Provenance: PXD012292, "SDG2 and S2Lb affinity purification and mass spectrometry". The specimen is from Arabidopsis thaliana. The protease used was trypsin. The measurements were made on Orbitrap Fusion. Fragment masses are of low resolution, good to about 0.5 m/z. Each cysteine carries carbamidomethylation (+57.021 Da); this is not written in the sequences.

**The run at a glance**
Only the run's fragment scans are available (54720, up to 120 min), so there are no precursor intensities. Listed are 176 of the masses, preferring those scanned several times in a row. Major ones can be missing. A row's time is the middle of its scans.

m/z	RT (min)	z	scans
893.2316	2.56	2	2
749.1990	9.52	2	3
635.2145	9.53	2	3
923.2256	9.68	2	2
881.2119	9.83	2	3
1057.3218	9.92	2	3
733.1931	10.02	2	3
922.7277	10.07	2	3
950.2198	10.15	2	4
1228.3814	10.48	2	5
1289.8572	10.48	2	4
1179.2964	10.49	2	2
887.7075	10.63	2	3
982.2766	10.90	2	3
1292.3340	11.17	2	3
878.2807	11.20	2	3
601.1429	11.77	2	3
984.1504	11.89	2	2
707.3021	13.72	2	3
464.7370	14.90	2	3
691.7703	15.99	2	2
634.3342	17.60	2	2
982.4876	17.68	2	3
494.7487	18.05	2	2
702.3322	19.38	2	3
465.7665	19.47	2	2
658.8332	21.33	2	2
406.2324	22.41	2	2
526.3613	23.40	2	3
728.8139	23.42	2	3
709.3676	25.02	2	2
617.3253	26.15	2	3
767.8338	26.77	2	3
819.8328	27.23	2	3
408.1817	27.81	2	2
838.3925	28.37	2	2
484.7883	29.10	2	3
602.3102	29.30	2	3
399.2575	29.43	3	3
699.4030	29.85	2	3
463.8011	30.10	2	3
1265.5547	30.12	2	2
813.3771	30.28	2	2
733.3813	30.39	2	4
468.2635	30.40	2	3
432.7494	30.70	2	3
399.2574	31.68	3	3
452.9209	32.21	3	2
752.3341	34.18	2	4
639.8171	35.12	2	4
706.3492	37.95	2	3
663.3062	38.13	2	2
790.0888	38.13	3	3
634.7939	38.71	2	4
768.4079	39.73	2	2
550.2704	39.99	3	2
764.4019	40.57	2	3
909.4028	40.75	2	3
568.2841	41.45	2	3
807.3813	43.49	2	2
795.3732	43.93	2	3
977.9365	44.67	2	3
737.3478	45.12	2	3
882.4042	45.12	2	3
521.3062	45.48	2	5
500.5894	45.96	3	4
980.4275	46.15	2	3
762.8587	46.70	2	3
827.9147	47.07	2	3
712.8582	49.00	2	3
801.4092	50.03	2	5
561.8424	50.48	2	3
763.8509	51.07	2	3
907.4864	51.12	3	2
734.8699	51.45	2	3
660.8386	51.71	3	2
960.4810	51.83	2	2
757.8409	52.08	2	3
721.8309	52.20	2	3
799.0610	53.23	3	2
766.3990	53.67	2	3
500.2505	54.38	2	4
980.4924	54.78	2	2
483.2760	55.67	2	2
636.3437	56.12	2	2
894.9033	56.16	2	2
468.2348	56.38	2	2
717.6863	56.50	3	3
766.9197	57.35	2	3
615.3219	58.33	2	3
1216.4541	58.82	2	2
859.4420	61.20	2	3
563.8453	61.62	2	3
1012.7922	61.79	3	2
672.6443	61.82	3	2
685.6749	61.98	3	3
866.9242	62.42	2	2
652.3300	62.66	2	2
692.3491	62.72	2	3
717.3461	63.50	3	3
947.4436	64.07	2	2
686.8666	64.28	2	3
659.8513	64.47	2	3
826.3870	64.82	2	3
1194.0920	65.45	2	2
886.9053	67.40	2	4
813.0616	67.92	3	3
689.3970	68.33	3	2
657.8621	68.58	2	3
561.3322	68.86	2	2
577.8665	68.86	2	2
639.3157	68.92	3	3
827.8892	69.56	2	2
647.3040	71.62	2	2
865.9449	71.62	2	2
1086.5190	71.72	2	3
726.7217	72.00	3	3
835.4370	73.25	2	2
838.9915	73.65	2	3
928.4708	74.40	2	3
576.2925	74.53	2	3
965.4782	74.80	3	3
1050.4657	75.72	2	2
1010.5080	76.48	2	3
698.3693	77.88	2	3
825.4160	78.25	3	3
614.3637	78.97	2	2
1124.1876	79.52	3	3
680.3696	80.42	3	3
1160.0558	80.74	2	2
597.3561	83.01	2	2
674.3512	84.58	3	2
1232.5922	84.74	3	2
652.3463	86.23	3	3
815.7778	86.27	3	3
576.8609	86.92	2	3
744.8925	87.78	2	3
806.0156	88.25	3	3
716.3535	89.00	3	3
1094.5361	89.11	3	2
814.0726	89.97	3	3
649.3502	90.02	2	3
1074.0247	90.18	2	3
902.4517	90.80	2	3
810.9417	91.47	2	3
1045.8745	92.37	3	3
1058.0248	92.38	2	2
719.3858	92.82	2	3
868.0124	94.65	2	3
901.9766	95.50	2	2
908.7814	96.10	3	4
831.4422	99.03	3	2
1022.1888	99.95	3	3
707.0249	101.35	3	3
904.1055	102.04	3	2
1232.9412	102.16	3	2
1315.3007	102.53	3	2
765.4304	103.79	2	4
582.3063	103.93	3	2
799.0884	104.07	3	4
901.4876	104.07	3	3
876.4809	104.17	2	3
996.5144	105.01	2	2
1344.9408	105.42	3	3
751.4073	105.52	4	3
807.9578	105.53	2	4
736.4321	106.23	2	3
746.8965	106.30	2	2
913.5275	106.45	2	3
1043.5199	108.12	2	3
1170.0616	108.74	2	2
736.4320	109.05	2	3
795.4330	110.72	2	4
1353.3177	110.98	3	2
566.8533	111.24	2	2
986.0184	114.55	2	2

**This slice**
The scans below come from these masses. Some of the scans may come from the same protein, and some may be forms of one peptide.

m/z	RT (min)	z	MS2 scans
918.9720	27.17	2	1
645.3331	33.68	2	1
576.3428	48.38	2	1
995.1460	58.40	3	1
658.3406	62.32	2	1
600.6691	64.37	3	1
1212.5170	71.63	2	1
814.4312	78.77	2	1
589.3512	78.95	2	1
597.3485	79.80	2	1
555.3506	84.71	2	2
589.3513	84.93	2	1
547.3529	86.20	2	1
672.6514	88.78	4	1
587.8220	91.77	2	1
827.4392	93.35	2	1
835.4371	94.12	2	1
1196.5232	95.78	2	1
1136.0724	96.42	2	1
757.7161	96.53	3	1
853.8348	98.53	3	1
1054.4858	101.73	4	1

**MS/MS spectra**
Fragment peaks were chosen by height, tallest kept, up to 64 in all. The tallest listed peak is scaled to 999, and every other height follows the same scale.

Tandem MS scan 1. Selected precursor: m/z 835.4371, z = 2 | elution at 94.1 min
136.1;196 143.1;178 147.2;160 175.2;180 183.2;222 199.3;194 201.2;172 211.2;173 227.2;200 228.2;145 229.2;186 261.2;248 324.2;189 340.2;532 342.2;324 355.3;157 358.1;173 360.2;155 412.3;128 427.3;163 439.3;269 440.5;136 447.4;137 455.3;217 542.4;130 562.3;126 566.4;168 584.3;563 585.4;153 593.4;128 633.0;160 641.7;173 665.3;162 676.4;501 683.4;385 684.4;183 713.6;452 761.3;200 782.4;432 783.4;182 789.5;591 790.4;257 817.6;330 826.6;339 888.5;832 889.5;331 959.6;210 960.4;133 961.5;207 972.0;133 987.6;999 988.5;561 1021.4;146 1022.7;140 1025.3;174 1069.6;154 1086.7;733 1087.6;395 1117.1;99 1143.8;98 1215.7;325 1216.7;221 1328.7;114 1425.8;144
Ion assignments: 147.2 = y1 +K, 360.2 = y4 +GGV, 447.4 = y5 +S, 562.3 = y6 +D, 676.4 = y7 +N, 789.5 = y8 +L, 888.5 = y9 +V, 987.6 = y10 +V, 1086.7 = y11 +V, 1215.7 = y12 +E, 1328.7 = y13 +L, 1425.8 = y14 +P, 713.6 = y14 2+, 342.2 = b3 +(ac)-DSP, 455.3 = b4 +L, 584.3 = b5 +E, 683.4 = b6 +V, 782.4 = b7 +V, 229.2 = y2-NH3, 227.2 = b2-H2O, 324.2 = b3-H2O, 566.4 = b5-H2O, 665.3 = b6-H2O, 427.3 = a4, 826.6 = precursor-H2O 2+, 585.4 = b5 iso1, 684.4 = b6 iso1, 783.4 = b7 iso1, 790.4 = y8 iso1, 889.5 = y9 iso1, 988.5 = y10 iso1, 1087.6 = y11 iso1, 1216.7 = y12 iso1
Assignment: (ac)-DSPLEVVVLNDSGGVK (0.85)
From: Glyceraldehyde-3-phosphate dehydrogenase GAPB, chloroplastic (GAPB, P25857)

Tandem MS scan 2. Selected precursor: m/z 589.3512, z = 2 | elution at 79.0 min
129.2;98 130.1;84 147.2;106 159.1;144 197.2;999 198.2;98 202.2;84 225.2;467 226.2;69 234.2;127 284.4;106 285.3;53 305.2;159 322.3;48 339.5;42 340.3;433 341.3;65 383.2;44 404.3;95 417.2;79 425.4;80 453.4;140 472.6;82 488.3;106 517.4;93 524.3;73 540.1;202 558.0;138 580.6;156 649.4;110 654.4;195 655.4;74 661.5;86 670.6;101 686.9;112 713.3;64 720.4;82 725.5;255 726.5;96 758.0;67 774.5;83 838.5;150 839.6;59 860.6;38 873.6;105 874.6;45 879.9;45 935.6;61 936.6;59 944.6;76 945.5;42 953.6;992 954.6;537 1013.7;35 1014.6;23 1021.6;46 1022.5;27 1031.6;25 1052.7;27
Ion assignments: 147.2 = y1 +K, 234.2 = y2 +S, 305.2 = y3 +A, 404.3 = y4 +V, 517.4 = y5 +L, 654.4 = y6 +H, 725.5 = y7 +A, 838.5 = y8 +L, 953.6 = y9 +D, 1052.7 = y10 +V, 225.2 = b2 +(+26)-VV, 340.3 = b3 +D, 453.4 = b4 +L, 524.3 = b5 +A, 661.5 = b6 +H, 774.5 = b7 +L, 873.6 = b8 +V, 944.6 = b9 +A, 1031.6 = b10 +S, 129.2 = y1-H2O, 935.6 = y9-H2O, 322.3 = b3-H2O, 1013.7 = b10-H2O, 197.2 = a2, 425.4 = a4, 580.6 = precursor-H2O 2+, 655.4 = y6 iso1, 726.5 = y7 iso1, 839.6 = y8 iso1, 874.6 = b8 iso1, 945.5 = b9 iso1, 954.6 = y9 iso1
Assignment: (+26)-VVDLAHLVASK (0.55)
From: Glyceraldehyde-3-phosphate dehydrogenase GAPB, chloroplastic (GAPB, P25857), if the peptide is right

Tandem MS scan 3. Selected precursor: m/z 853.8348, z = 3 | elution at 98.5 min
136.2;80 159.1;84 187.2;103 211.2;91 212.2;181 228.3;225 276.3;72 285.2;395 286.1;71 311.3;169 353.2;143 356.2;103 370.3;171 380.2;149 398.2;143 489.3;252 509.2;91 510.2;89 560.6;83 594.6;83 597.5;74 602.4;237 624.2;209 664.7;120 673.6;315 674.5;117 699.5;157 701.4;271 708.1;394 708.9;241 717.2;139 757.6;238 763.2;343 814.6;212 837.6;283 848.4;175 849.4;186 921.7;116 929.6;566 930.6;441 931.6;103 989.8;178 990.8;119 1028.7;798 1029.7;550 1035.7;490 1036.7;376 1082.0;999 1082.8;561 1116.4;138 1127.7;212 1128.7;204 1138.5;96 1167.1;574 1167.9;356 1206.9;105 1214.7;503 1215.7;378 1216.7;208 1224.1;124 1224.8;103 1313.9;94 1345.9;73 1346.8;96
Ion assignments: 276.3 = y2 +EK, 489.3 = y4 +NV, 602.4 = y5 +I, 701.4 = y6 +V, 814.6 = y7 +L, 929.6 = y8 +D, 1028.7 = y9 +V, 1127.7 = y10 +V, 1214.7 = y11 +S, 1313.9 = y12 +V, 763.2 = y14 2+ +PN, 989.8 = y18 2+, 1082.0 = y20 2+ +AL, 1138.5 = y21 2+ +I, 1167.1 = y22 2+ +G, 1224.1 = y23 2+ +N, 228.3 = b2 +LN, 285.2 = b3 +G, 398.2 = b4 +I, 837.6 = b8, 1035.7 = b10 +PT, 624.2 = b12 2+ +PN, 1345.9 = b13 +V, 673.6 = b13 2+, 717.2 = b14 2+ +S, 211.2 = b2-NH3, 380.2 = b4-H2O, 708.1 = b14-H2O 2+, 757.6 = b15-H2O 2+, 1029.7 = y9 iso1, 1036.7 = b10 iso1, 1215.7 = y11 iso1
Assignment: LNGIALRVPTPNVSVVDLVINVEK (0.99)
From: Glyceraldehyde-3-phosphate dehydrogenase GAPB, chloroplastic (GAPB, P25857)

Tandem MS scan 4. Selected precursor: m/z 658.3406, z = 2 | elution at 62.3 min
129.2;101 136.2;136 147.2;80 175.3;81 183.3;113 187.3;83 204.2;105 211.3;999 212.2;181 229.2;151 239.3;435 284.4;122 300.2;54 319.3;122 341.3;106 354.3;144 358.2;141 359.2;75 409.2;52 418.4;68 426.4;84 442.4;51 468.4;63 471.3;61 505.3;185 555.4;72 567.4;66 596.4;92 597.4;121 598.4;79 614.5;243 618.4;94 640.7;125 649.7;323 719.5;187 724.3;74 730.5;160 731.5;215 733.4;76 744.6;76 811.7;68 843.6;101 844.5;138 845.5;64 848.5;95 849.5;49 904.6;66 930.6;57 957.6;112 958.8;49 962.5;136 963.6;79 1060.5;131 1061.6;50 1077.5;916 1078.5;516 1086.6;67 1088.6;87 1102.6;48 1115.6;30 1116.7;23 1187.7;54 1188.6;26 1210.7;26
Ion assignments: 147.2 = y1 +K, 204.2 = y2 +G, 319.3 = y3 +D, 418.4 = y4 +V, 505.3 = y5 +S, 618.4 = y6 +I, 719.5 = y7 +T, 848.5 = y8 +E, 962.5 = y9 +N, 1077.5 = y10 +D, 239.3 = b2 +(+26)-IV, 354.3 = b3 +D, 468.4 = b4 +N, 597.4 = b5 +E, 811.7 = b7 +TI, 129.2 = y1-H2O, 1060.5 = y10-NH3, 211.3 = a2, 649.7 = precursor-H2O 2+, 849.5 = y8 iso1, 963.6 = y9 iso1, 1061.6 = y10-NH3 iso1, 1078.5 = y10 iso1
Assignment: (+26)-IVDNETISVDGK (0.80)
From: Glyceraldehyde-3-phosphate dehydrogenase GAPB, chloroplastic (GAPB, P25857), if the peptide is right

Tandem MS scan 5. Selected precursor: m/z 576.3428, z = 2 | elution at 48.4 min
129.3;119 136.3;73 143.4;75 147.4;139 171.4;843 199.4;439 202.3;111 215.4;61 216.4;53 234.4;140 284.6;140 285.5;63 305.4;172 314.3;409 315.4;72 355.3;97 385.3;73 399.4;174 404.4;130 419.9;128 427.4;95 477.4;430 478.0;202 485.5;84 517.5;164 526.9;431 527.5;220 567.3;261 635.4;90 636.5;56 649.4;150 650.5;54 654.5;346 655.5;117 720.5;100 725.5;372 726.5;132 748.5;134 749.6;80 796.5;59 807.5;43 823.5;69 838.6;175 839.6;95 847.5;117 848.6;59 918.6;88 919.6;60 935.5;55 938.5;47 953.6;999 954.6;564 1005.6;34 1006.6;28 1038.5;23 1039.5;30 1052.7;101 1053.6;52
Ion assignments: 147.4 = y1 +K, 234.4 = y2 +S, 305.4 = y3 +A, 404.4 = y4 +V, 517.5 = y5 +L, 654.5 = y6 +H, 725.5 = y7 +A, 838.6 = y8 +L, 419.9 = y8 2+, 953.6 = y9 +D, 477.4 = y9 2+, 1052.7 = y10 +V, 526.9 = y10 2+, 199.4 = b2 +VV, 314.3 = b3 +D, 427.4 = b4 +L, 635.4 = b6 +AH, 748.5 = b7 +L, 847.5 = b8 +V, 918.6 = b9 +A, 1005.6 = b10 +S, 129.3 = y1-H2O, 171.4 = a2, 399.4 = a4, 567.3 = precursor-H2O 2+, 655.5 = y6 iso1, 726.5 = y7 iso1, 749.6 = b7 iso1, 839.6 = y8 iso1, 848.6 = b8 iso1, 919.6 = b9 iso1, 954.6 = y9 iso1, 1053.6 = y10 iso1
Assignment: VVDLAHLVASK (0.99)
From: Glyceraldehyde-3-phosphate dehydrogenase GAPB, chloroplastic (GAPB, P25857)

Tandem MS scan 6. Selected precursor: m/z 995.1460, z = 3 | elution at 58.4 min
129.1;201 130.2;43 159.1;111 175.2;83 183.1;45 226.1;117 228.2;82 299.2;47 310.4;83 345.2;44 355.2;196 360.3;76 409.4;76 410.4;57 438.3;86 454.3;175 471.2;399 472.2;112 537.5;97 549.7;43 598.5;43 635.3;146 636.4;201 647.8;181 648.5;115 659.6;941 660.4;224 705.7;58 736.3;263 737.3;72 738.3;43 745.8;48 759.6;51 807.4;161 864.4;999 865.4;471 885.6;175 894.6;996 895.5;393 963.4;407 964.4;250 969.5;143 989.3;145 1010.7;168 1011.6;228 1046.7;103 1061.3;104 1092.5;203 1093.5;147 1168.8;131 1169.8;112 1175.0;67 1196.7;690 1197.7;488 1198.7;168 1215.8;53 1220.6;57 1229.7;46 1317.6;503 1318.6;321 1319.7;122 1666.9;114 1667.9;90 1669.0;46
Ion assignments: 175.2 = y1 +R, 360.3 = y3 +NA, 635.3 = y5 +CD, 736.3 = y6 +T, 807.4 = y7 +A, 864.4 = y8 +G, 963.4 = y9 +V, 1092.5 = y10 +E, 1220.6 = y11 +Q, 1317.6 = y12 +P, 659.6 = y12 2+, 745.8 = y14 2+ +GD, 894.6 = y17 2+ +PSN, 228.2 = b2 +KV, 438.3 = b4 +PI, 537.5 = b5 +V, 636.4 = b6 +V, 1010.7 = b10, 1196.7 = b11 +W, 647.8 = b12 2+ +P, 1666.9 = b16, 885.6 = y17-H2O 2+, 1168.8 = a11, 989.3 = precursor-H2O 3+, 159.1 = W immonium, 737.3 = y6 iso1, 865.4 = y8 iso1, 964.4 = y9 iso1, 1093.5 = y10 iso1, 1197.7 = b11 iso1, 1318.6 = y12 iso1, 1667.9 = b16 iso1
Assignment: KVPIVVSETGWPSNGDPQEVGATCDNAR (0.99)
From: Glucan endo-1,3-beta-glucosidase 10 (At5g42100, Q9FHX5)

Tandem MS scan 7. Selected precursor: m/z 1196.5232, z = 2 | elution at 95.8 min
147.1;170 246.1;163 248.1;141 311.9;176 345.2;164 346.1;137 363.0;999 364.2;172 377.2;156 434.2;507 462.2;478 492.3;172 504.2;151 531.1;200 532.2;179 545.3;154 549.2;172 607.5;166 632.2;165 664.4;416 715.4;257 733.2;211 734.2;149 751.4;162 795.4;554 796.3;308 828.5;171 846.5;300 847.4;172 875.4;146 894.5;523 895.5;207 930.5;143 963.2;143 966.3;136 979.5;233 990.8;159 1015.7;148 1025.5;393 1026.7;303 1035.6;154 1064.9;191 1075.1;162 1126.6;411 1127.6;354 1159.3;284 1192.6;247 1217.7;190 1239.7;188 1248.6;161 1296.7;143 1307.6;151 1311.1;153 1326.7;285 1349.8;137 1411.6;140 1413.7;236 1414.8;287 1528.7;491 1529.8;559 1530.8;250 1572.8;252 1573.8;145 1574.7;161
Ion assignments: 147.1 = y1 +K, 246.1 = y2 +V, 377.2 = y3 +M, 492.3 = y4 +D, 607.5 = y5 +D, 664.4 = y6 +G, 795.4 = y7 +M, 894.5 = y8 +V, 1025.5 = y9 +M, 1126.6 = y10 +T, 1239.7 = y11 +L, 1326.7 = y12 +S, 1413.7 = y13 +S, 1528.7 = y14 +D, 1015.7 = y19 2+, 248.1 = b2 +CS, 363.0 = b3 +D, 462.2 = b4 +V, 549.2 = b5 +S, 751.4 = b7 +TT, 979.5 = b9 +ID, 345.2 = b3-H2O, 632.2 = b6-H2O, 846.5 = b8-H2O, 1248.6 = b12-H2O, 434.2 = a4, 364.2 = b3 iso1, 796.3 = y7 iso1, 847.4 = b8-H2O iso1, 895.5 = y8 iso1, 1026.7 = y9 iso1, 1127.6 = y10 iso1, 1529.8 = y14 iso1
Assignment: CSDVSTTIDSSLTMVMGDDMVK (0.99)
From: Glyceraldehyde-3-phosphate dehydrogenase GAPB, chloroplastic (GAPB, P25857)

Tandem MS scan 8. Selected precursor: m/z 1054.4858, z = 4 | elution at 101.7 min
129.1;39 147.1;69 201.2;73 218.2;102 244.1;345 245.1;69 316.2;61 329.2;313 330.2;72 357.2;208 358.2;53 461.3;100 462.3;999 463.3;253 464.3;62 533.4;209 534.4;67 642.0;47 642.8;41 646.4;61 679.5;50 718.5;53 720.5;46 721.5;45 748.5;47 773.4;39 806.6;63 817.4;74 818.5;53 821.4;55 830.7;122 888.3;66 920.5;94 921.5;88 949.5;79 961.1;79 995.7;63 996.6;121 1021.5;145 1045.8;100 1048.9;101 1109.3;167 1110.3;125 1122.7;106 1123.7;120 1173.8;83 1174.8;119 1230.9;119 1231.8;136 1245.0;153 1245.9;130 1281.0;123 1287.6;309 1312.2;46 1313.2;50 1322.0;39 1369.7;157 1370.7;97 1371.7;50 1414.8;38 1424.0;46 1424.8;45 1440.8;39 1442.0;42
Ion assignments: 147.1 = y1 +K, 218.2 = y2 +A, 462.3 = y4 +PF, 533.4 = y5 +A, 646.4 = y6 +L, 806.6 = y7 +C, 920.5 = y8 +N, 1021.5 = y9 +T, 1122.7 = y10 +T, 642.0 = y11 2+ +C, 1369.7 = y12 +S, 1440.8 = y13 +A, 1231.8 = y23 2+, 1313.2 = y24 2+ +Y, 244.1 = b3 +GAD, 357.2 = b4 +I, 718.5 = b7 +PTY, 817.4 = b8 +V, 1174.8 = b22 2+, 1287.6 = b24 2+ +II, 1424.0 = b27 2+ +SNA, 201.2 = y2-NH3, 1414.8 = b27-H2O 2+, 329.2 = a4, 358.2 = b4 iso1, 463.3 = y4 iso1, 534.4 = y5 iso1, 1442.0 = y13 iso1
Assignment: GADIPTYVMGVNEQDYGHDVAN(deam)IISNASCTTNCLAPFAK (0.65); GADIPTYVMGVNEQDYGHDVANIISN(deam)ASCTTNCLAPFAK (0.10); GADIPTYVMGVN(deam)EQDYGHDVANIISNASCTTNCLAPFAK (0.05)
From: Glyceraldehyde-3-phosphate dehydrogenase GAPB, chloroplastic (GAPB, P25857), if the peptide is right

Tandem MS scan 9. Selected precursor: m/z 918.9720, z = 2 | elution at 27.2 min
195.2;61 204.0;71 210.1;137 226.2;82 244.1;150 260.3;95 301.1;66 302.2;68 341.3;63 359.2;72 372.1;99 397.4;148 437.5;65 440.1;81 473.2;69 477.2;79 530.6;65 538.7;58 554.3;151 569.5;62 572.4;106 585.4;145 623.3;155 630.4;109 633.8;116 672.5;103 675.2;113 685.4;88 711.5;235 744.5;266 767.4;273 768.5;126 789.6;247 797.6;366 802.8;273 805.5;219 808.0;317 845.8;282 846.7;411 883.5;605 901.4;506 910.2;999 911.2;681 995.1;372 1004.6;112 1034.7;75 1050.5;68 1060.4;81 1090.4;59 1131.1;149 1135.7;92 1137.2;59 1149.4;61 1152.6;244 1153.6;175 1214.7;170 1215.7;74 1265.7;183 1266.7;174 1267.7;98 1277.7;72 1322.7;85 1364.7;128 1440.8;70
Ion assignments: 260.3 = y2 +LK, 397.4 = y3 +H, 623.3 = y5 +PE, 1152.6 = y10, 1265.7 = y11 +L, 633.8 = y11 2+, 1364.7 = y12 +V, 797.6 = y15 2+ +GAT, 244.1 = b2 +NE, 301.1 = b3 +G, 372.1 = b4 +A, 473.2 = b5 +T, 572.4 = b6 +V, 685.4 = b7 +L, 1214.7 = b12, 1440.8 = b14 +PE, 789.6 = b15 2+ +H, 226.2 = b2-H2O, 554.3 = b6-H2O, 910.2 = precursor-H2O 2+, 1153.6 = y10 iso1, 1215.7 = b12 iso1, 1266.7 = y11 iso1
Assignment: NEGATVLCGGVRPEHLK (0.99)
From: Aminoaldehyde dehydrogenase ALDH10A9, peroxisomal (ALDH10A9, Q9STS1)

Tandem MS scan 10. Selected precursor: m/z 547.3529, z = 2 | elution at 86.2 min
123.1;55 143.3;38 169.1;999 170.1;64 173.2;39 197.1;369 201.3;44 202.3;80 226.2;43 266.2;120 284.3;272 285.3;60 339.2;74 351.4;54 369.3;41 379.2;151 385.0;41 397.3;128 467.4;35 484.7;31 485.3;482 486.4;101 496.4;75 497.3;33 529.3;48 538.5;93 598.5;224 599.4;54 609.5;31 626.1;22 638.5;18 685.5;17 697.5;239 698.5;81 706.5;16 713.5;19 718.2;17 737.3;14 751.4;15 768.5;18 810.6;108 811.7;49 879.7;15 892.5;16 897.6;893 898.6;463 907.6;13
Ion assignments: 485.3 = y4, 598.5 = y5 +L, 697.5 = y6 +V, 810.6 = y7 +L, 897.6 = y8 +S, 197.1 = b2 +(+26)-AV, 284.3 = b3 +S, 397.3 = b4 +L, 496.4 = b5 +V, 609.5 = b6 +L, 706.5 = b7 +P, 467.4 = y4-H2O, 266.2 = b3-H2O, 379.2 = b4-H2O, 169.1 = a2, 369.3 = a4, 538.5 = precursor-H2O 2+, 486.4 = y4 iso1, 497.3 = b5 iso1, 599.4 = y5 iso1, 698.5 = y6 iso1, 811.7 = y7 iso1, 898.6 = y8 iso1
Assignment: (+26)-AVSLVLPQLK (0.85)
From: Glyceraldehyde-3-phosphate dehydrogenase GAPB, chloroplastic (GAPB, P25857)

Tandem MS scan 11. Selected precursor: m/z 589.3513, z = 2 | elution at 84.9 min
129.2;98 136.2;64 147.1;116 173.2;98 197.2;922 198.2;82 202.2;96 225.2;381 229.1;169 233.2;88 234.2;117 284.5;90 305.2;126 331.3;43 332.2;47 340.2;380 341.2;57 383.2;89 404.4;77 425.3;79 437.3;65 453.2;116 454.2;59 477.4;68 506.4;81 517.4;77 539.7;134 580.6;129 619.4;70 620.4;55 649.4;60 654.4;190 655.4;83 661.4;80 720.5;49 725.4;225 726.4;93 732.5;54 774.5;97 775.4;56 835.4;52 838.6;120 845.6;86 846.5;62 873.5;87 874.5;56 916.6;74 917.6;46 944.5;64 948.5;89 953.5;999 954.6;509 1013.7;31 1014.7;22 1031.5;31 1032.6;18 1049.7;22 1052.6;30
Ion assignments: 147.1 = y1 +K, 234.2 = y2 +S, 305.2 = y3 +A, 404.4 = y4 +V, 517.4 = y5 +L, 654.4 = y6 +H, 725.4 = y7 +A, 838.6 = y8 +L, 953.5 = y9 +D, 477.4 = y9 2+, 1052.6 = y10 +V, 225.2 = b2 +(+26)-VV, 340.2 = b3 +D, 453.2 = b4 +L, 661.4 = b6 +AH, 774.5 = b7 +L, 873.5 = b8 +V, 437.3 = b8 2+, 944.5 = b9 +A, 1031.5 = b10 +S, 129.2 = y1-H2O, 506.4 = b5-H2O, 1013.7 = b10-H2O, 197.2 = a2, 425.3 = a4, 845.6 = a8, 916.6 = a9, 580.6 = precursor-H2O 2+, 655.4 = y6 iso1, 726.4 = y7 iso1, 775.4 = b7 iso1, 874.5 = b8 iso1, 954.6 = y9 iso1, 1014.7 = b10-H2O iso1, 1032.6 = b10 iso1
Assignment: (+26)-VVDLAHLVASK (0.30)
From: Glyceraldehyde-3-phosphate dehydrogenase GAPB, chloroplastic (GAPB, P25857), if the peptide is right

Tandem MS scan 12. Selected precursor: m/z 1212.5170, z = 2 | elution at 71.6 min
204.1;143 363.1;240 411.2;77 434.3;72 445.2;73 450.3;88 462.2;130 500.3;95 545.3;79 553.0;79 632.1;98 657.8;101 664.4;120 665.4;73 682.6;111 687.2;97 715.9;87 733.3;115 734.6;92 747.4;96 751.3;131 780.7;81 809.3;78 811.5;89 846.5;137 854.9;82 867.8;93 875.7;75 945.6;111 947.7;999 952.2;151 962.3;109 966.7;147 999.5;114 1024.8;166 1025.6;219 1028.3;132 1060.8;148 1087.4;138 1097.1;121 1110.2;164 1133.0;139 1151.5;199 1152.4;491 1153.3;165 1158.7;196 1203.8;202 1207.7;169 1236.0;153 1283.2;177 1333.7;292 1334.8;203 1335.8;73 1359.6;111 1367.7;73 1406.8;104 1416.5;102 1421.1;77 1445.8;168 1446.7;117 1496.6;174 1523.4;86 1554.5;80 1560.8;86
Against scan 7, this peptide measures about 31.99 Da heavier. Shared peaks include scan 7's b3, b4, b7 and y6. Shifted by that mass: scan 7's y10 to 1158.7, y13 to 1445.8, y14 to 1560.8.
Ion assignments: 664.4 = y6, 811.5 = y7 +M(ox), 1158.7 = y10 +TM(ox)V, 1445.8 = y13 +SSL, 1560.8 = y14 +D, 363.1 = b3 +CSD, 462.2 = b4 +V, 751.3 = b7 +STT, 1367.7 = b13, 445.2 = b4-NH3, 733.3 = b7-H2O, 846.5 = b8-H2O, 1496.6 = b14-H2O, 434.3 = a4, 1203.8 = precursor-H2O 2+, 1446.7 = y13 iso1
Assignment: CSDVSTTIDSSLTM(ox)VM(ox)GDDMVK (0.90); CSDVSTTIDSSLTM(ox)VMGDDM(ox)VK (0.05)
From: Glyceraldehyde-3-phosphate dehydrogenase GAPB, chloroplastic (GAPB, P25857)

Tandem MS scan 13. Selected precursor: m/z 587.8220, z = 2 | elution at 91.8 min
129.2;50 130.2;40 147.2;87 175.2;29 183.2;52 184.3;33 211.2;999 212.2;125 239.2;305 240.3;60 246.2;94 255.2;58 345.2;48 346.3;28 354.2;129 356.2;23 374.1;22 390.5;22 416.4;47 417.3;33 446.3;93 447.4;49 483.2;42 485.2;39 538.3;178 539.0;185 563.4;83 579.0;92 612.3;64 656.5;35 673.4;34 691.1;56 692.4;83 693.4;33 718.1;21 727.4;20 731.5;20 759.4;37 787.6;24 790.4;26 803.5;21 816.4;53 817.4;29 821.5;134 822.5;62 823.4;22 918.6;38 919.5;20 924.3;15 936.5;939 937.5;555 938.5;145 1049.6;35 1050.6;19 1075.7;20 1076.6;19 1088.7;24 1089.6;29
Ion assignments: 147.2 = y1 +K, 246.2 = y2 +V, 416.4 = y4 +GI, 563.4 = y5 +F, 692.4 = y6 +E, 821.5 = y7 +E, 936.5 = y8 +D, 1049.6 = y9 +L, 239.2 = b2 +(+26)-VL, 354.2 = b3 +D, 483.2 = b4 +E, 612.3 = b5 +E, 759.4 = b6 +F, 816.4 = b7 +G, 129.2 = y1-H2O, 803.5 = y7-H2O, 918.6 = y8-H2O, 211.2 = a2, 579.0 = precursor-H2O 2+, 693.4 = y6 iso1, 817.4 = b7 iso1, 822.5 = y7 iso1, 937.5 = y8 iso1, 1050.6 = y9 iso1
Assignment: (+26)-VLDEEFGIVK (0.75)
From: Glyceraldehyde-3-phosphate dehydrogenase GAPB, chloroplastic (GAPB, P25857), if the peptide is right

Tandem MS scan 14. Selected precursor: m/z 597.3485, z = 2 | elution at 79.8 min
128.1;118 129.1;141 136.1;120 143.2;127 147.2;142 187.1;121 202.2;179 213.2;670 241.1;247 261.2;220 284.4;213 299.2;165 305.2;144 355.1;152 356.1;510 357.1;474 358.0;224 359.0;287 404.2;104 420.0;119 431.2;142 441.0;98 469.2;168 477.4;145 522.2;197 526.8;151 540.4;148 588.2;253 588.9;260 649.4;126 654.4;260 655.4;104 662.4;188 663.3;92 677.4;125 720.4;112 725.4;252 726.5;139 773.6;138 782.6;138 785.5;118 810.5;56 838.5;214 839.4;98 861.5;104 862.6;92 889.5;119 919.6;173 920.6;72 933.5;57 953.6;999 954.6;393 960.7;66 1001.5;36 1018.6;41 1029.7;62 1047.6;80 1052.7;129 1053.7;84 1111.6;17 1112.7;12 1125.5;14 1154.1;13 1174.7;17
Relative to scan 5, this peptide measures about 42.01 Da heavier. The peaks in common include that scan's y6, y7, y8, y8 2+, y9, y9 2+, y10 and y10 2+. Shifted by that mass: that scan's b2 to 241.1, b3 to 356.1, b4 to 469.2, b6 to 677.4, b8 to 889.5.
Ion assignments: 147.2 = y1 +K, 305.2 = y3 +AS, 404.2 = y4 +V, 654.4 = y6 +HL, 725.4 = y7 +A, 838.5 = y8 +L, 420.0 = y8 2+, 953.6 = y9 +D, 477.4 = y9 2+, 1052.7 = y10 +V, 526.8 = y10 2+, 241.1 = b2 +(ac)-VV, 356.1 = b3 +D, 469.2 = b4 +L, 540.4 = b5 +A, 677.4 = b6 +H, 889.5 = b8 +LV, 960.7 = b9 +A, 1047.6 = b10 +S, 129.1 = y1-H2O, 522.2 = b5-H2O, 1029.7 = b10-H2O, 213.2 = a2, 649.4 = a6, 588.2 = precursor-H2O 2+, 655.4 = y6 iso1, 726.5 = y7 iso1, 839.4 = y8 iso1, 954.6 = y9 iso1, 1053.7 = y10 iso1
Assignment: (ac)-VVDLAHLVASK (0.80)
From: Glyceraldehyde-3-phosphate dehydrogenase GAPB, chloroplastic (GAPB, P25857), if the peptide is right

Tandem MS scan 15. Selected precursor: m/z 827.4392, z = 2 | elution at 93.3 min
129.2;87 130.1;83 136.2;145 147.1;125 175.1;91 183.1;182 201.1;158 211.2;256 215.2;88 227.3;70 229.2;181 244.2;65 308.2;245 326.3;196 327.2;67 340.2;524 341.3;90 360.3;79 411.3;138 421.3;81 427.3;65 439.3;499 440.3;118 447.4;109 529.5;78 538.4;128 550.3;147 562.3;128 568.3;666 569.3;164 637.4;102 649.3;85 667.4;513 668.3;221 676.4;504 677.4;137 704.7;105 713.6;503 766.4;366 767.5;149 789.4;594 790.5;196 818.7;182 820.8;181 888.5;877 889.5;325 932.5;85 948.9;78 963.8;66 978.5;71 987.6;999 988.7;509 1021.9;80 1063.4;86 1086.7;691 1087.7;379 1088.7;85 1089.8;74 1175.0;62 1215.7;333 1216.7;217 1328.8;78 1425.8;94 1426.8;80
Relative to scan 1, the neutral mass is about 16.00 Da lighter. Recurring here: that scan's y8, y9, y10, y11, y12, y13, y14 and y14 2+. Moved by the same mass: scan 1's b3 to 326.3, b4 to 439.3, b5 to 568.3, b6 to 667.4, b7 to 766.4.
Ion assignments: 147.1 = y1 +K, 360.3 = y4 +GGV, 447.4 = y5 +S, 562.3 = y6 +D, 676.4 = y7 +N, 789.4 = y8 +L, 888.5 = y9 +V, 987.6 = y10 +V, 1086.7 = y11 +V, 1215.7 = y12 +E, 1328.8 = y13 +L, 1425.8 = y14 +P, 713.6 = y14 2+, 326.3 = b3 +(+26)-DSP, 439.3 = b4 +L, 568.3 = b5 +E, 667.4 = b6 +V, 766.4 = b7 +V, 978.5 = b9 +VL, 129.2 = y1-H2O, 211.2 = b2-H2O, 308.2 = b3-H2O, 421.3 = b4-H2O, 550.3 = b5-H2O, 649.3 = b6-H2O, 201.1 = a2, 411.3 = a4, 229.2 = b2 or y2-NH3, 818.7 = precursor-H2O 2+, 440.3 = b4 iso1, 569.3 = b5 iso1, 668.3 = b6 iso1, 677.4 = y7 iso1, 767.5 = b7 iso1, 790.5 = y8 iso1, 889.5 = y9 iso1, 988.7 = y10 iso1, 1087.7 = y11 iso1, 1216.7 = y12 iso1, 1426.8 = y14 iso1
Assignment: (+26)-DSPLEVVVLNDSGGVK (0.80)
From: Glyceraldehyde-3-phosphate dehydrogenase GAPB, chloroplastic (GAPB, P25857), if the peptide is right

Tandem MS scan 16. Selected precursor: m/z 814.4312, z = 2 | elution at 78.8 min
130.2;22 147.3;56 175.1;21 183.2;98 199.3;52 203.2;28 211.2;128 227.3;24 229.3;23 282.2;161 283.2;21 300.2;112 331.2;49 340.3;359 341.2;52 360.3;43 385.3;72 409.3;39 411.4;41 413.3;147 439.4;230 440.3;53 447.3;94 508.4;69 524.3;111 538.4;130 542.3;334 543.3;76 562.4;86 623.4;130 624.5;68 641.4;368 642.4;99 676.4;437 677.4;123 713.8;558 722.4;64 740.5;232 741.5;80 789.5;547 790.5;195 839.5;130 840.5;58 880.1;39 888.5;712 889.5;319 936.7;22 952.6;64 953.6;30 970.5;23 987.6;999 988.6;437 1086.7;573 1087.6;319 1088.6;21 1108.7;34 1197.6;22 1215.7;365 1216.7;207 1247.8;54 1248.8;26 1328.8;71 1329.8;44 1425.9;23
Compared with scan 1, the neutral mass is about 42.01 Da lighter. The peaks in common include that scan's y8, y9, y10, y11, y12, y13, y14 and y14 2+. Moved by the same mass: scan 1's b3 to 300.2, b4 to 413.3, b5 to 542.3, b6 to 641.4, b7 to 740.5.
Ion assignments: 147.3 = y1 +K, 360.3 = y4 +GGV, 447.3 = y5 +S, 562.4 = y6 +D, 676.4 = y7 +N, 789.5 = y8 +L, 888.5 = y9 +V, 987.6 = y10 +V, 1086.7 = y11 +V, 1215.7 = y12 +E, 1328.8 = y13 +L, 1425.9 = y14 +P, 713.8 = y14 2+, 203.2 = b2 +DS, 300.2 = b3 +P, 413.3 = b4 +L, 542.3 = b5 +E, 641.4 = b6 +V, 740.5 = b7 +V, 839.5 = b8 +V, 952.6 = b9 +L, 130.2 = y1-NH3, 229.3 = y2-NH3, 970.5 = y10-NH3, 282.2 = b3-H2O, 524.3 = b5-H2O, 623.4 = b6-H2O, 722.4 = b7-H2O, 175.1 = a2, 385.3 = a4, 543.3 = b5 iso1, 624.5 = b6-H2O iso1, 642.4 = b6 iso1, 677.4 = y7 iso1, 741.5 = b7 iso1, 790.5 = y8 iso1, 840.5 = b8 iso1, 889.5 = y9 iso1, 953.6 = b9 iso1, 988.6 = y10 iso1, 1087.6 = y11 iso1, 1216.7 = y12 iso1, 1329.8 = y13 iso1
Assignment: DSPLEVVVLNDSGGVK (0.99)
From: Glyceraldehyde-3-phosphate dehydrogenase GAPB, chloroplastic (GAPB, P25857)

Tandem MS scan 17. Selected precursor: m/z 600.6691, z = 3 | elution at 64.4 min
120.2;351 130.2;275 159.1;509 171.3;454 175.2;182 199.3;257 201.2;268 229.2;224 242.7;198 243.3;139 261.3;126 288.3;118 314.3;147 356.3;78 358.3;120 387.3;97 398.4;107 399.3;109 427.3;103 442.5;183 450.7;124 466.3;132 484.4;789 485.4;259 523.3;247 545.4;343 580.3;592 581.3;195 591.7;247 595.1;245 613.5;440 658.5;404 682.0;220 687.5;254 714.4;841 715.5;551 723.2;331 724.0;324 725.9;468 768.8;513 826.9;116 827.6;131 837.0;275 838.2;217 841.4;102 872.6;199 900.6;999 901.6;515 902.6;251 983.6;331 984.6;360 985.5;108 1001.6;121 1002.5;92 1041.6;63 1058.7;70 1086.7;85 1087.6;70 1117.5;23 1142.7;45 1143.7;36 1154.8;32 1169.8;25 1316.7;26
Ion assignments: 175.2 = y1 +R, 288.3 = y2 +L, 387.3 = y3 +V, 484.4 = y4 +P, 242.7 = y4 2+, 613.5 = y5 +E, 714.4 = y6 +T, 1142.7 = y10, 398.4 = b3 +RQL, 545.4 = b4 +F, 658.5 = b5 +I, 1086.7 = b9, 1316.7 = b11 +TE, 466.3 = y4-H2O, 1169.8 = b10-H2O, 687.5 = a6, 1058.7 = a9, 450.7 = y7 2+ or b8 2+, 900.6 = y7 or b8, 120.2 = F immonium, 159.1 = W immonium, 485.4 = y4 iso1, 1087.6 = b9 iso1, 1143.7 = y10 iso1
Assignment: RQLFIGGQWTEPVLR (0.99)
From: Aminoaldehyde dehydrogenase ALDH10A9, peroxisomal (ALDH10A9, Q9STS1)

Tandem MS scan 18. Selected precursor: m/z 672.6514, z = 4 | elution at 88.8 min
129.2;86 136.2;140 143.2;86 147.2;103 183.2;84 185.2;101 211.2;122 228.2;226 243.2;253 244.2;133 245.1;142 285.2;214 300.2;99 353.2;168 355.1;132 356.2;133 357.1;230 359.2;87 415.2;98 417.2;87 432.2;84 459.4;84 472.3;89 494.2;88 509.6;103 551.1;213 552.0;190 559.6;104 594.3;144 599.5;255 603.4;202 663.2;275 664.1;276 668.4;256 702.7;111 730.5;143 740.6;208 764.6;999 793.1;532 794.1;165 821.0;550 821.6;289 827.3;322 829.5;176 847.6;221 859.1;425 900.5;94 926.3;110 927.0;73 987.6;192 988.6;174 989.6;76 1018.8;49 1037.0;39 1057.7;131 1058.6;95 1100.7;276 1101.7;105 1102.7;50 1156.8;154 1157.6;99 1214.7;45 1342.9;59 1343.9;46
Against scan 3, this peptide measures about 128.09 Da heavier. Shared peaks include scan 3's b2 and b3. Shifted by that mass: scan 3's y5 to 730.5 (y6 here), y6 to 829.5 (y7 here), y8 to 1057.7 (y9 here), y9 to 1156.8 (y10 here), y11 to 1342.9 (y12 here).
Ion assignments: 147.2 = y1 +K, 730.5 = y6, 829.5 = y7 +V, 415.2 = y7 2+, 1057.7 = y9 +DL, 1156.8 = y10 +V, 1342.9 = y12 +SV, 827.3 = y15 2+ +PNV, 926.3 = y17 2+ +PT, 740.6 = y20 3+ +LRV, 821.0 = y23 3+ +GIA, 859.1 = y24 3+ +N, 228.2 = b2 +LN, 285.2 = b3 +G, 211.2 = b2-NH3, 1018.8 = b10-NH3, 668.4 = precursor-H2O 4+, 1058.6 = y9 iso1, 1157.6 = y10 iso1, 1343.9 = y12 iso1
Assignment: LNGIALRVPTPNVSVVDLVINVEKK (0.99)
From: Glyceraldehyde-3-phosphate dehydrogenase GAPB, chloroplastic (GAPB, P25857)

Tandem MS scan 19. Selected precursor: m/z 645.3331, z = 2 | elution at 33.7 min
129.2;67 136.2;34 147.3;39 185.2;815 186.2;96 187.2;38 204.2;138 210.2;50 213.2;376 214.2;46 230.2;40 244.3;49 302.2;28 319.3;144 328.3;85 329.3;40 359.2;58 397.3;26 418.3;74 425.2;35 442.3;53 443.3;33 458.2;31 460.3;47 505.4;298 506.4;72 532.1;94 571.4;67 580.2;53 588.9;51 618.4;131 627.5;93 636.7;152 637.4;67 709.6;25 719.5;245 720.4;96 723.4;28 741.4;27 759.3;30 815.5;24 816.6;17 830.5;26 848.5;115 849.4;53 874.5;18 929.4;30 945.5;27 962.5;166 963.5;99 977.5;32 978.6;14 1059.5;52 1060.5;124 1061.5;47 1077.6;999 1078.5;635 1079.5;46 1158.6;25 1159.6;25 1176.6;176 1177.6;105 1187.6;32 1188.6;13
Ion assignments: 147.3 = y1 +K, 204.2 = y2 +G, 319.3 = y3 +D, 418.3 = y4 +V, 505.4 = y5 +S, 618.4 = y6 +I, 719.5 = y7 +T, 848.5 = y8 +E, 962.5 = y9 +N, 1077.6 = y10 +D, 1176.6 = y11 +V, 588.9 = y11 2+, 213.2 = b2 +IV, 328.3 = b3 +D, 442.3 = b4 +N, 571.4 = b5 +E, 129.2 = y1-H2O, 302.2 = y3-NH3, 830.5 = y8-H2O, 945.5 = y9-NH3, 1059.5 = y10-H2O, 1060.5 = y10-NH3, 1158.6 = y11-H2O, 1159.6 = y11-NH3, 425.2 = b4-NH3, 185.2 = a2, 636.7 = precursor-H2O 2+, 506.4 = y5 iso1, 720.4 = y7 iso1, 849.4 = y8 iso1, 963.5 = y9 iso1, 1061.5 = y10-NH3 iso1, 1078.5 = y10 iso1, 1177.6 = y11 iso1
Assignment: IVDNETISVDGK (0.99)
From: Glyceraldehyde-3-phosphate dehydrogenase GAPB, chloroplastic (GAPB, P25857)

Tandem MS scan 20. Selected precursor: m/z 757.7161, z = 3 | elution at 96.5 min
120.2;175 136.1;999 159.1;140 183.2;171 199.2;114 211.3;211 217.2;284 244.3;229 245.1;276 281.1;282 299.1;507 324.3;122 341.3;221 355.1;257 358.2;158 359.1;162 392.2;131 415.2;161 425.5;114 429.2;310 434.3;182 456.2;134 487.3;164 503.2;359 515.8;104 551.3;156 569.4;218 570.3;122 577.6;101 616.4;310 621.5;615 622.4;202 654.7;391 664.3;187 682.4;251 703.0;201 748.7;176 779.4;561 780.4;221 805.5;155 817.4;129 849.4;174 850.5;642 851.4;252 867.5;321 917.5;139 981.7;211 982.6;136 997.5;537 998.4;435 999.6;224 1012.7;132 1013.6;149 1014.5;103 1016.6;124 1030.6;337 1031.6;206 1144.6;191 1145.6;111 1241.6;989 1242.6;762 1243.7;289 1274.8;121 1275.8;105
Ion assignments: 244.3 = y2 +PK, 358.2 = y3 +N, 487.3 = y4 +E, 616.4 = y5 +E, 779.4 = y6 +Y, 850.5 = y7 +A, 997.5 = y8 +F, 1144.6 = y9 +F, 1241.6 = y10 +P, 621.5 = y10 2+, 703.0 = y11 2+ +Y, 159.1 = b2 +TG, 456.2 = b5 +SPI, 569.4 = b6 +L, 682.4 = b7 +I, 867.5 = b9 +NA, 1030.6 = b10 +Y, 515.8 = b10 2+, 1274.8 = b12 +PF, 551.3 = b6-H2O, 664.3 = b7-H2O, 849.4 = b9-H2O, 1013.6 = y17 2+ or b10-NH3, 120.2 = F immonium, 136.1 = Y immonium, 780.4 = y6 iso1, 851.4 = y7 iso1, 998.4 = y8 iso1, 1031.6 = b10 iso1, 1145.6 = y9 iso1, 1242.6 = y10 iso1, 1275.8 = b12 iso1
Assignment: TGSPILINAYPFFAYEENPK (0.99)
From: Glucan endo-1,3-beta-glucosidase 10 (At5g42100, Q9FHX5)

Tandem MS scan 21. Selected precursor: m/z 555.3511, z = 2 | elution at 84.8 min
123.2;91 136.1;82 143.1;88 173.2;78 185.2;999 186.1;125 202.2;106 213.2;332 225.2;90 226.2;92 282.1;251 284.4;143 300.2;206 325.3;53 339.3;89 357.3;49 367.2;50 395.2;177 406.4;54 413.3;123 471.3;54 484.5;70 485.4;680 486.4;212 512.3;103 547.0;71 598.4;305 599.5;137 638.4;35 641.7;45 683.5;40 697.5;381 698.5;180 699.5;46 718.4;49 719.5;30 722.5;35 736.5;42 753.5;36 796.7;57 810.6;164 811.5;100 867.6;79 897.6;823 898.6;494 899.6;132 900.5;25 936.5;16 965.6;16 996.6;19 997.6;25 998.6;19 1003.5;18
Against scan 10, the neutral mass is about 16.00 Da heavier. Shared peaks include that scan's y4, y5, y6, y7 and y8. Shifted by that mass: scan 10's b2 to 213.2, b3 to 300.2, b4 to 413.3, b5 to 512.3, b7 to 722.5.
Ion assignments: 485.4 = y4, 598.4 = y5 +L, 697.5 = y6 +V, 810.6 = y7 +L, 897.6 = y8 +S, 213.2 = b2 +(ac)-AV, 300.2 = b3 +S, 413.3 = b4 +L, 512.3 = b5 +V, 722.5 = b7 +LP, 282.1 = b3-H2O, 395.2 = b4-H2O, 185.2 = a2, 486.4 = y4 iso1, 599.5 = y5 iso1, 698.5 = y6 iso1, 811.5 = y7 iso1, 898.6 = y8 iso1
Assignment: (ac)-AVSLVLPQLK (0.85)
From: Glyceraldehyde-3-phosphate dehydrogenase GAPB, chloroplastic (GAPB, P25857)

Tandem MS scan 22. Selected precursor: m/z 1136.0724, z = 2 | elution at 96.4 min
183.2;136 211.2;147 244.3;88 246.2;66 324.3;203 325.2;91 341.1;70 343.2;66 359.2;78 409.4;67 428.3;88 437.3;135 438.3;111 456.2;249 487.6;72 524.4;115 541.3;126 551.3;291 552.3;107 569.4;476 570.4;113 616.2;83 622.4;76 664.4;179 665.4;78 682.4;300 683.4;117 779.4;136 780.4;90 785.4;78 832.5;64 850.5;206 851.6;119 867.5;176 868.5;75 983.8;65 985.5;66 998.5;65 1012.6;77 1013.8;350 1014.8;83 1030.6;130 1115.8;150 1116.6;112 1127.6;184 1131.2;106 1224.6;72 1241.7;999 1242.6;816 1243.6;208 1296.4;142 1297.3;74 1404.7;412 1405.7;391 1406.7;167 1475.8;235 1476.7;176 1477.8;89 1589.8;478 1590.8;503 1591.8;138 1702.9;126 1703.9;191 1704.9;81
The same neutral mass as scan 20, in a different charge state and at about the same time. Shared peaks include scan 20's b5, b6, b7, b9, b10, y2, y7 and y10.
Ion assignments: 244.3 = y2 +PK, 850.5 = y7, 1241.7 = y10 +PFF, 1404.7 = y11 +Y, 1589.8 = y13 +NA, 1702.9 = y14 +I, 1013.8 = y17 2+ +PIL, 246.2 = b3 +TGS, 343.2 = b4 +P, 456.2 = b5 +I, 569.4 = b6 +L, 682.4 = b7 +I, 867.5 = b9 +NA, 1030.6 = b10 +Y, 341.1 = y3-NH3, 832.5 = y7-H2O, 1224.6 = y10-NH3, 551.3 = b6-H2O, 664.4 = b7-H2O, 1012.6 = b10-H2O, 428.3 = a5, 541.3 = a6, 779.4 = y6 or b8-NH3, 1475.8 = y12 or b14-NH3, 552.3 = b6-H2O iso1, 570.4 = b6 iso1, 683.4 = b7 iso1, 851.6 = y7 iso1, 868.5 = b9 iso1, 1242.6 = y10 iso1, 1405.7 = y11 iso1, 1590.8 = y13 iso1
Assignment: TGSPILINAYPFFAYEENPK (0.99)
From: Glucan endo-1,3-beta-glucosidase 10 (At5g42100, Q9FHX5)

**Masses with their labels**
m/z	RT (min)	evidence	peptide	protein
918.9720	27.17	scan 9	NEGATVLCGGVRPEHLK	ALDH10A9
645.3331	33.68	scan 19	IVDNETISVDGK	GAPB
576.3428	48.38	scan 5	VVDLAHLVASK	GAPB
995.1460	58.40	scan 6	KVPIVVSETGWPSNGDPQEVGATCDNAR	At5g42100
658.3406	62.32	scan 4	(+26)-IVDNETISVDGK (uncertain)	GAPB, if the peptide is right
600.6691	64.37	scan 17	RQLFIGGQWTEPVLR	ALDH10A9
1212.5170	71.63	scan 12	CSDVSTTIDSSLTM(ox)VM(ox)GDDMVK (site uncertain)	GAPB
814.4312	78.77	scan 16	DSPLEVVVLNDSGGVK	GAPB
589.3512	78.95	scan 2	(+26)-VVDLAHLVASK (uncertain)	GAPB, if the peptide is right
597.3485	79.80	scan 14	(ac)-VVDLAHLVASK (uncertain)	GAPB, if the peptide is right
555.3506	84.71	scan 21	(ac)-AVSLVLPQLK	GAPB
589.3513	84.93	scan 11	(+26)-VVDLAHLVASK (only a guess)	GAPB, if the peptide is right
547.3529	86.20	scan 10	(+26)-AVSLVLPQLK	GAPB
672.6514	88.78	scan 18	LNGIALRVPTPNVSVVDLVINVEKK	GAPB
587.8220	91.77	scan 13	(+26)-VLDEEFGIVK (uncertain)	GAPB, if the peptide is right
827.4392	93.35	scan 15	(+26)-DSPLEVVVLNDSGGVK (uncertain)	GAPB, if the peptide is right
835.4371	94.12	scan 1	(ac)-DSPLEVVVLNDSGGVK	GAPB
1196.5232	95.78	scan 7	CSDVSTTIDSSLTMVMGDDMVK	GAPB
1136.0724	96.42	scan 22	TGSPILINAYPFFAYEENPK	At5g42100
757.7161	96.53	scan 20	TGSPILINAYPFFAYEENPK	At5g42100
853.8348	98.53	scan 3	LNGIALRVPTPNVSVVDLVINVEK	GAPB
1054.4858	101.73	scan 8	GADIPTYVMGVNEQDYGHDVAN(deam)IISNASCTTNCLAPFAK (uncertain)	GAPB, if the peptide is right

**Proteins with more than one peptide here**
- Scans 1, 3, 5, 7, 10, 12, 16, 18, 19 and 21: 7 peptides of Glyceraldehyde-3-phosphate dehydrogenase GAPB, chloroplastic (GAPB, P25857). These scans cover residues 105-120, 141-152, 298-307, 310-334, 371-392 and 407-417 of its 447 residues. Scans 2, 4, 8, 11, 13, 14 and 15 may belong here too.
- Scans 6, 20 and 22: 2 peptides of Glucan endo-1,3-beta-glucosidase 10 (At5g42100, Q9FHX5). These scans cover residues 192-211 and 259-286 of its 425 residues.
- Scans 9 and 17: 2 peptides of Aminoaldehyde dehydrogenase ALDH10A9, peroxisomal (ALDH10A9, Q9STS1). These scans cover residues 8-22 and 354-370 of its 503 residues.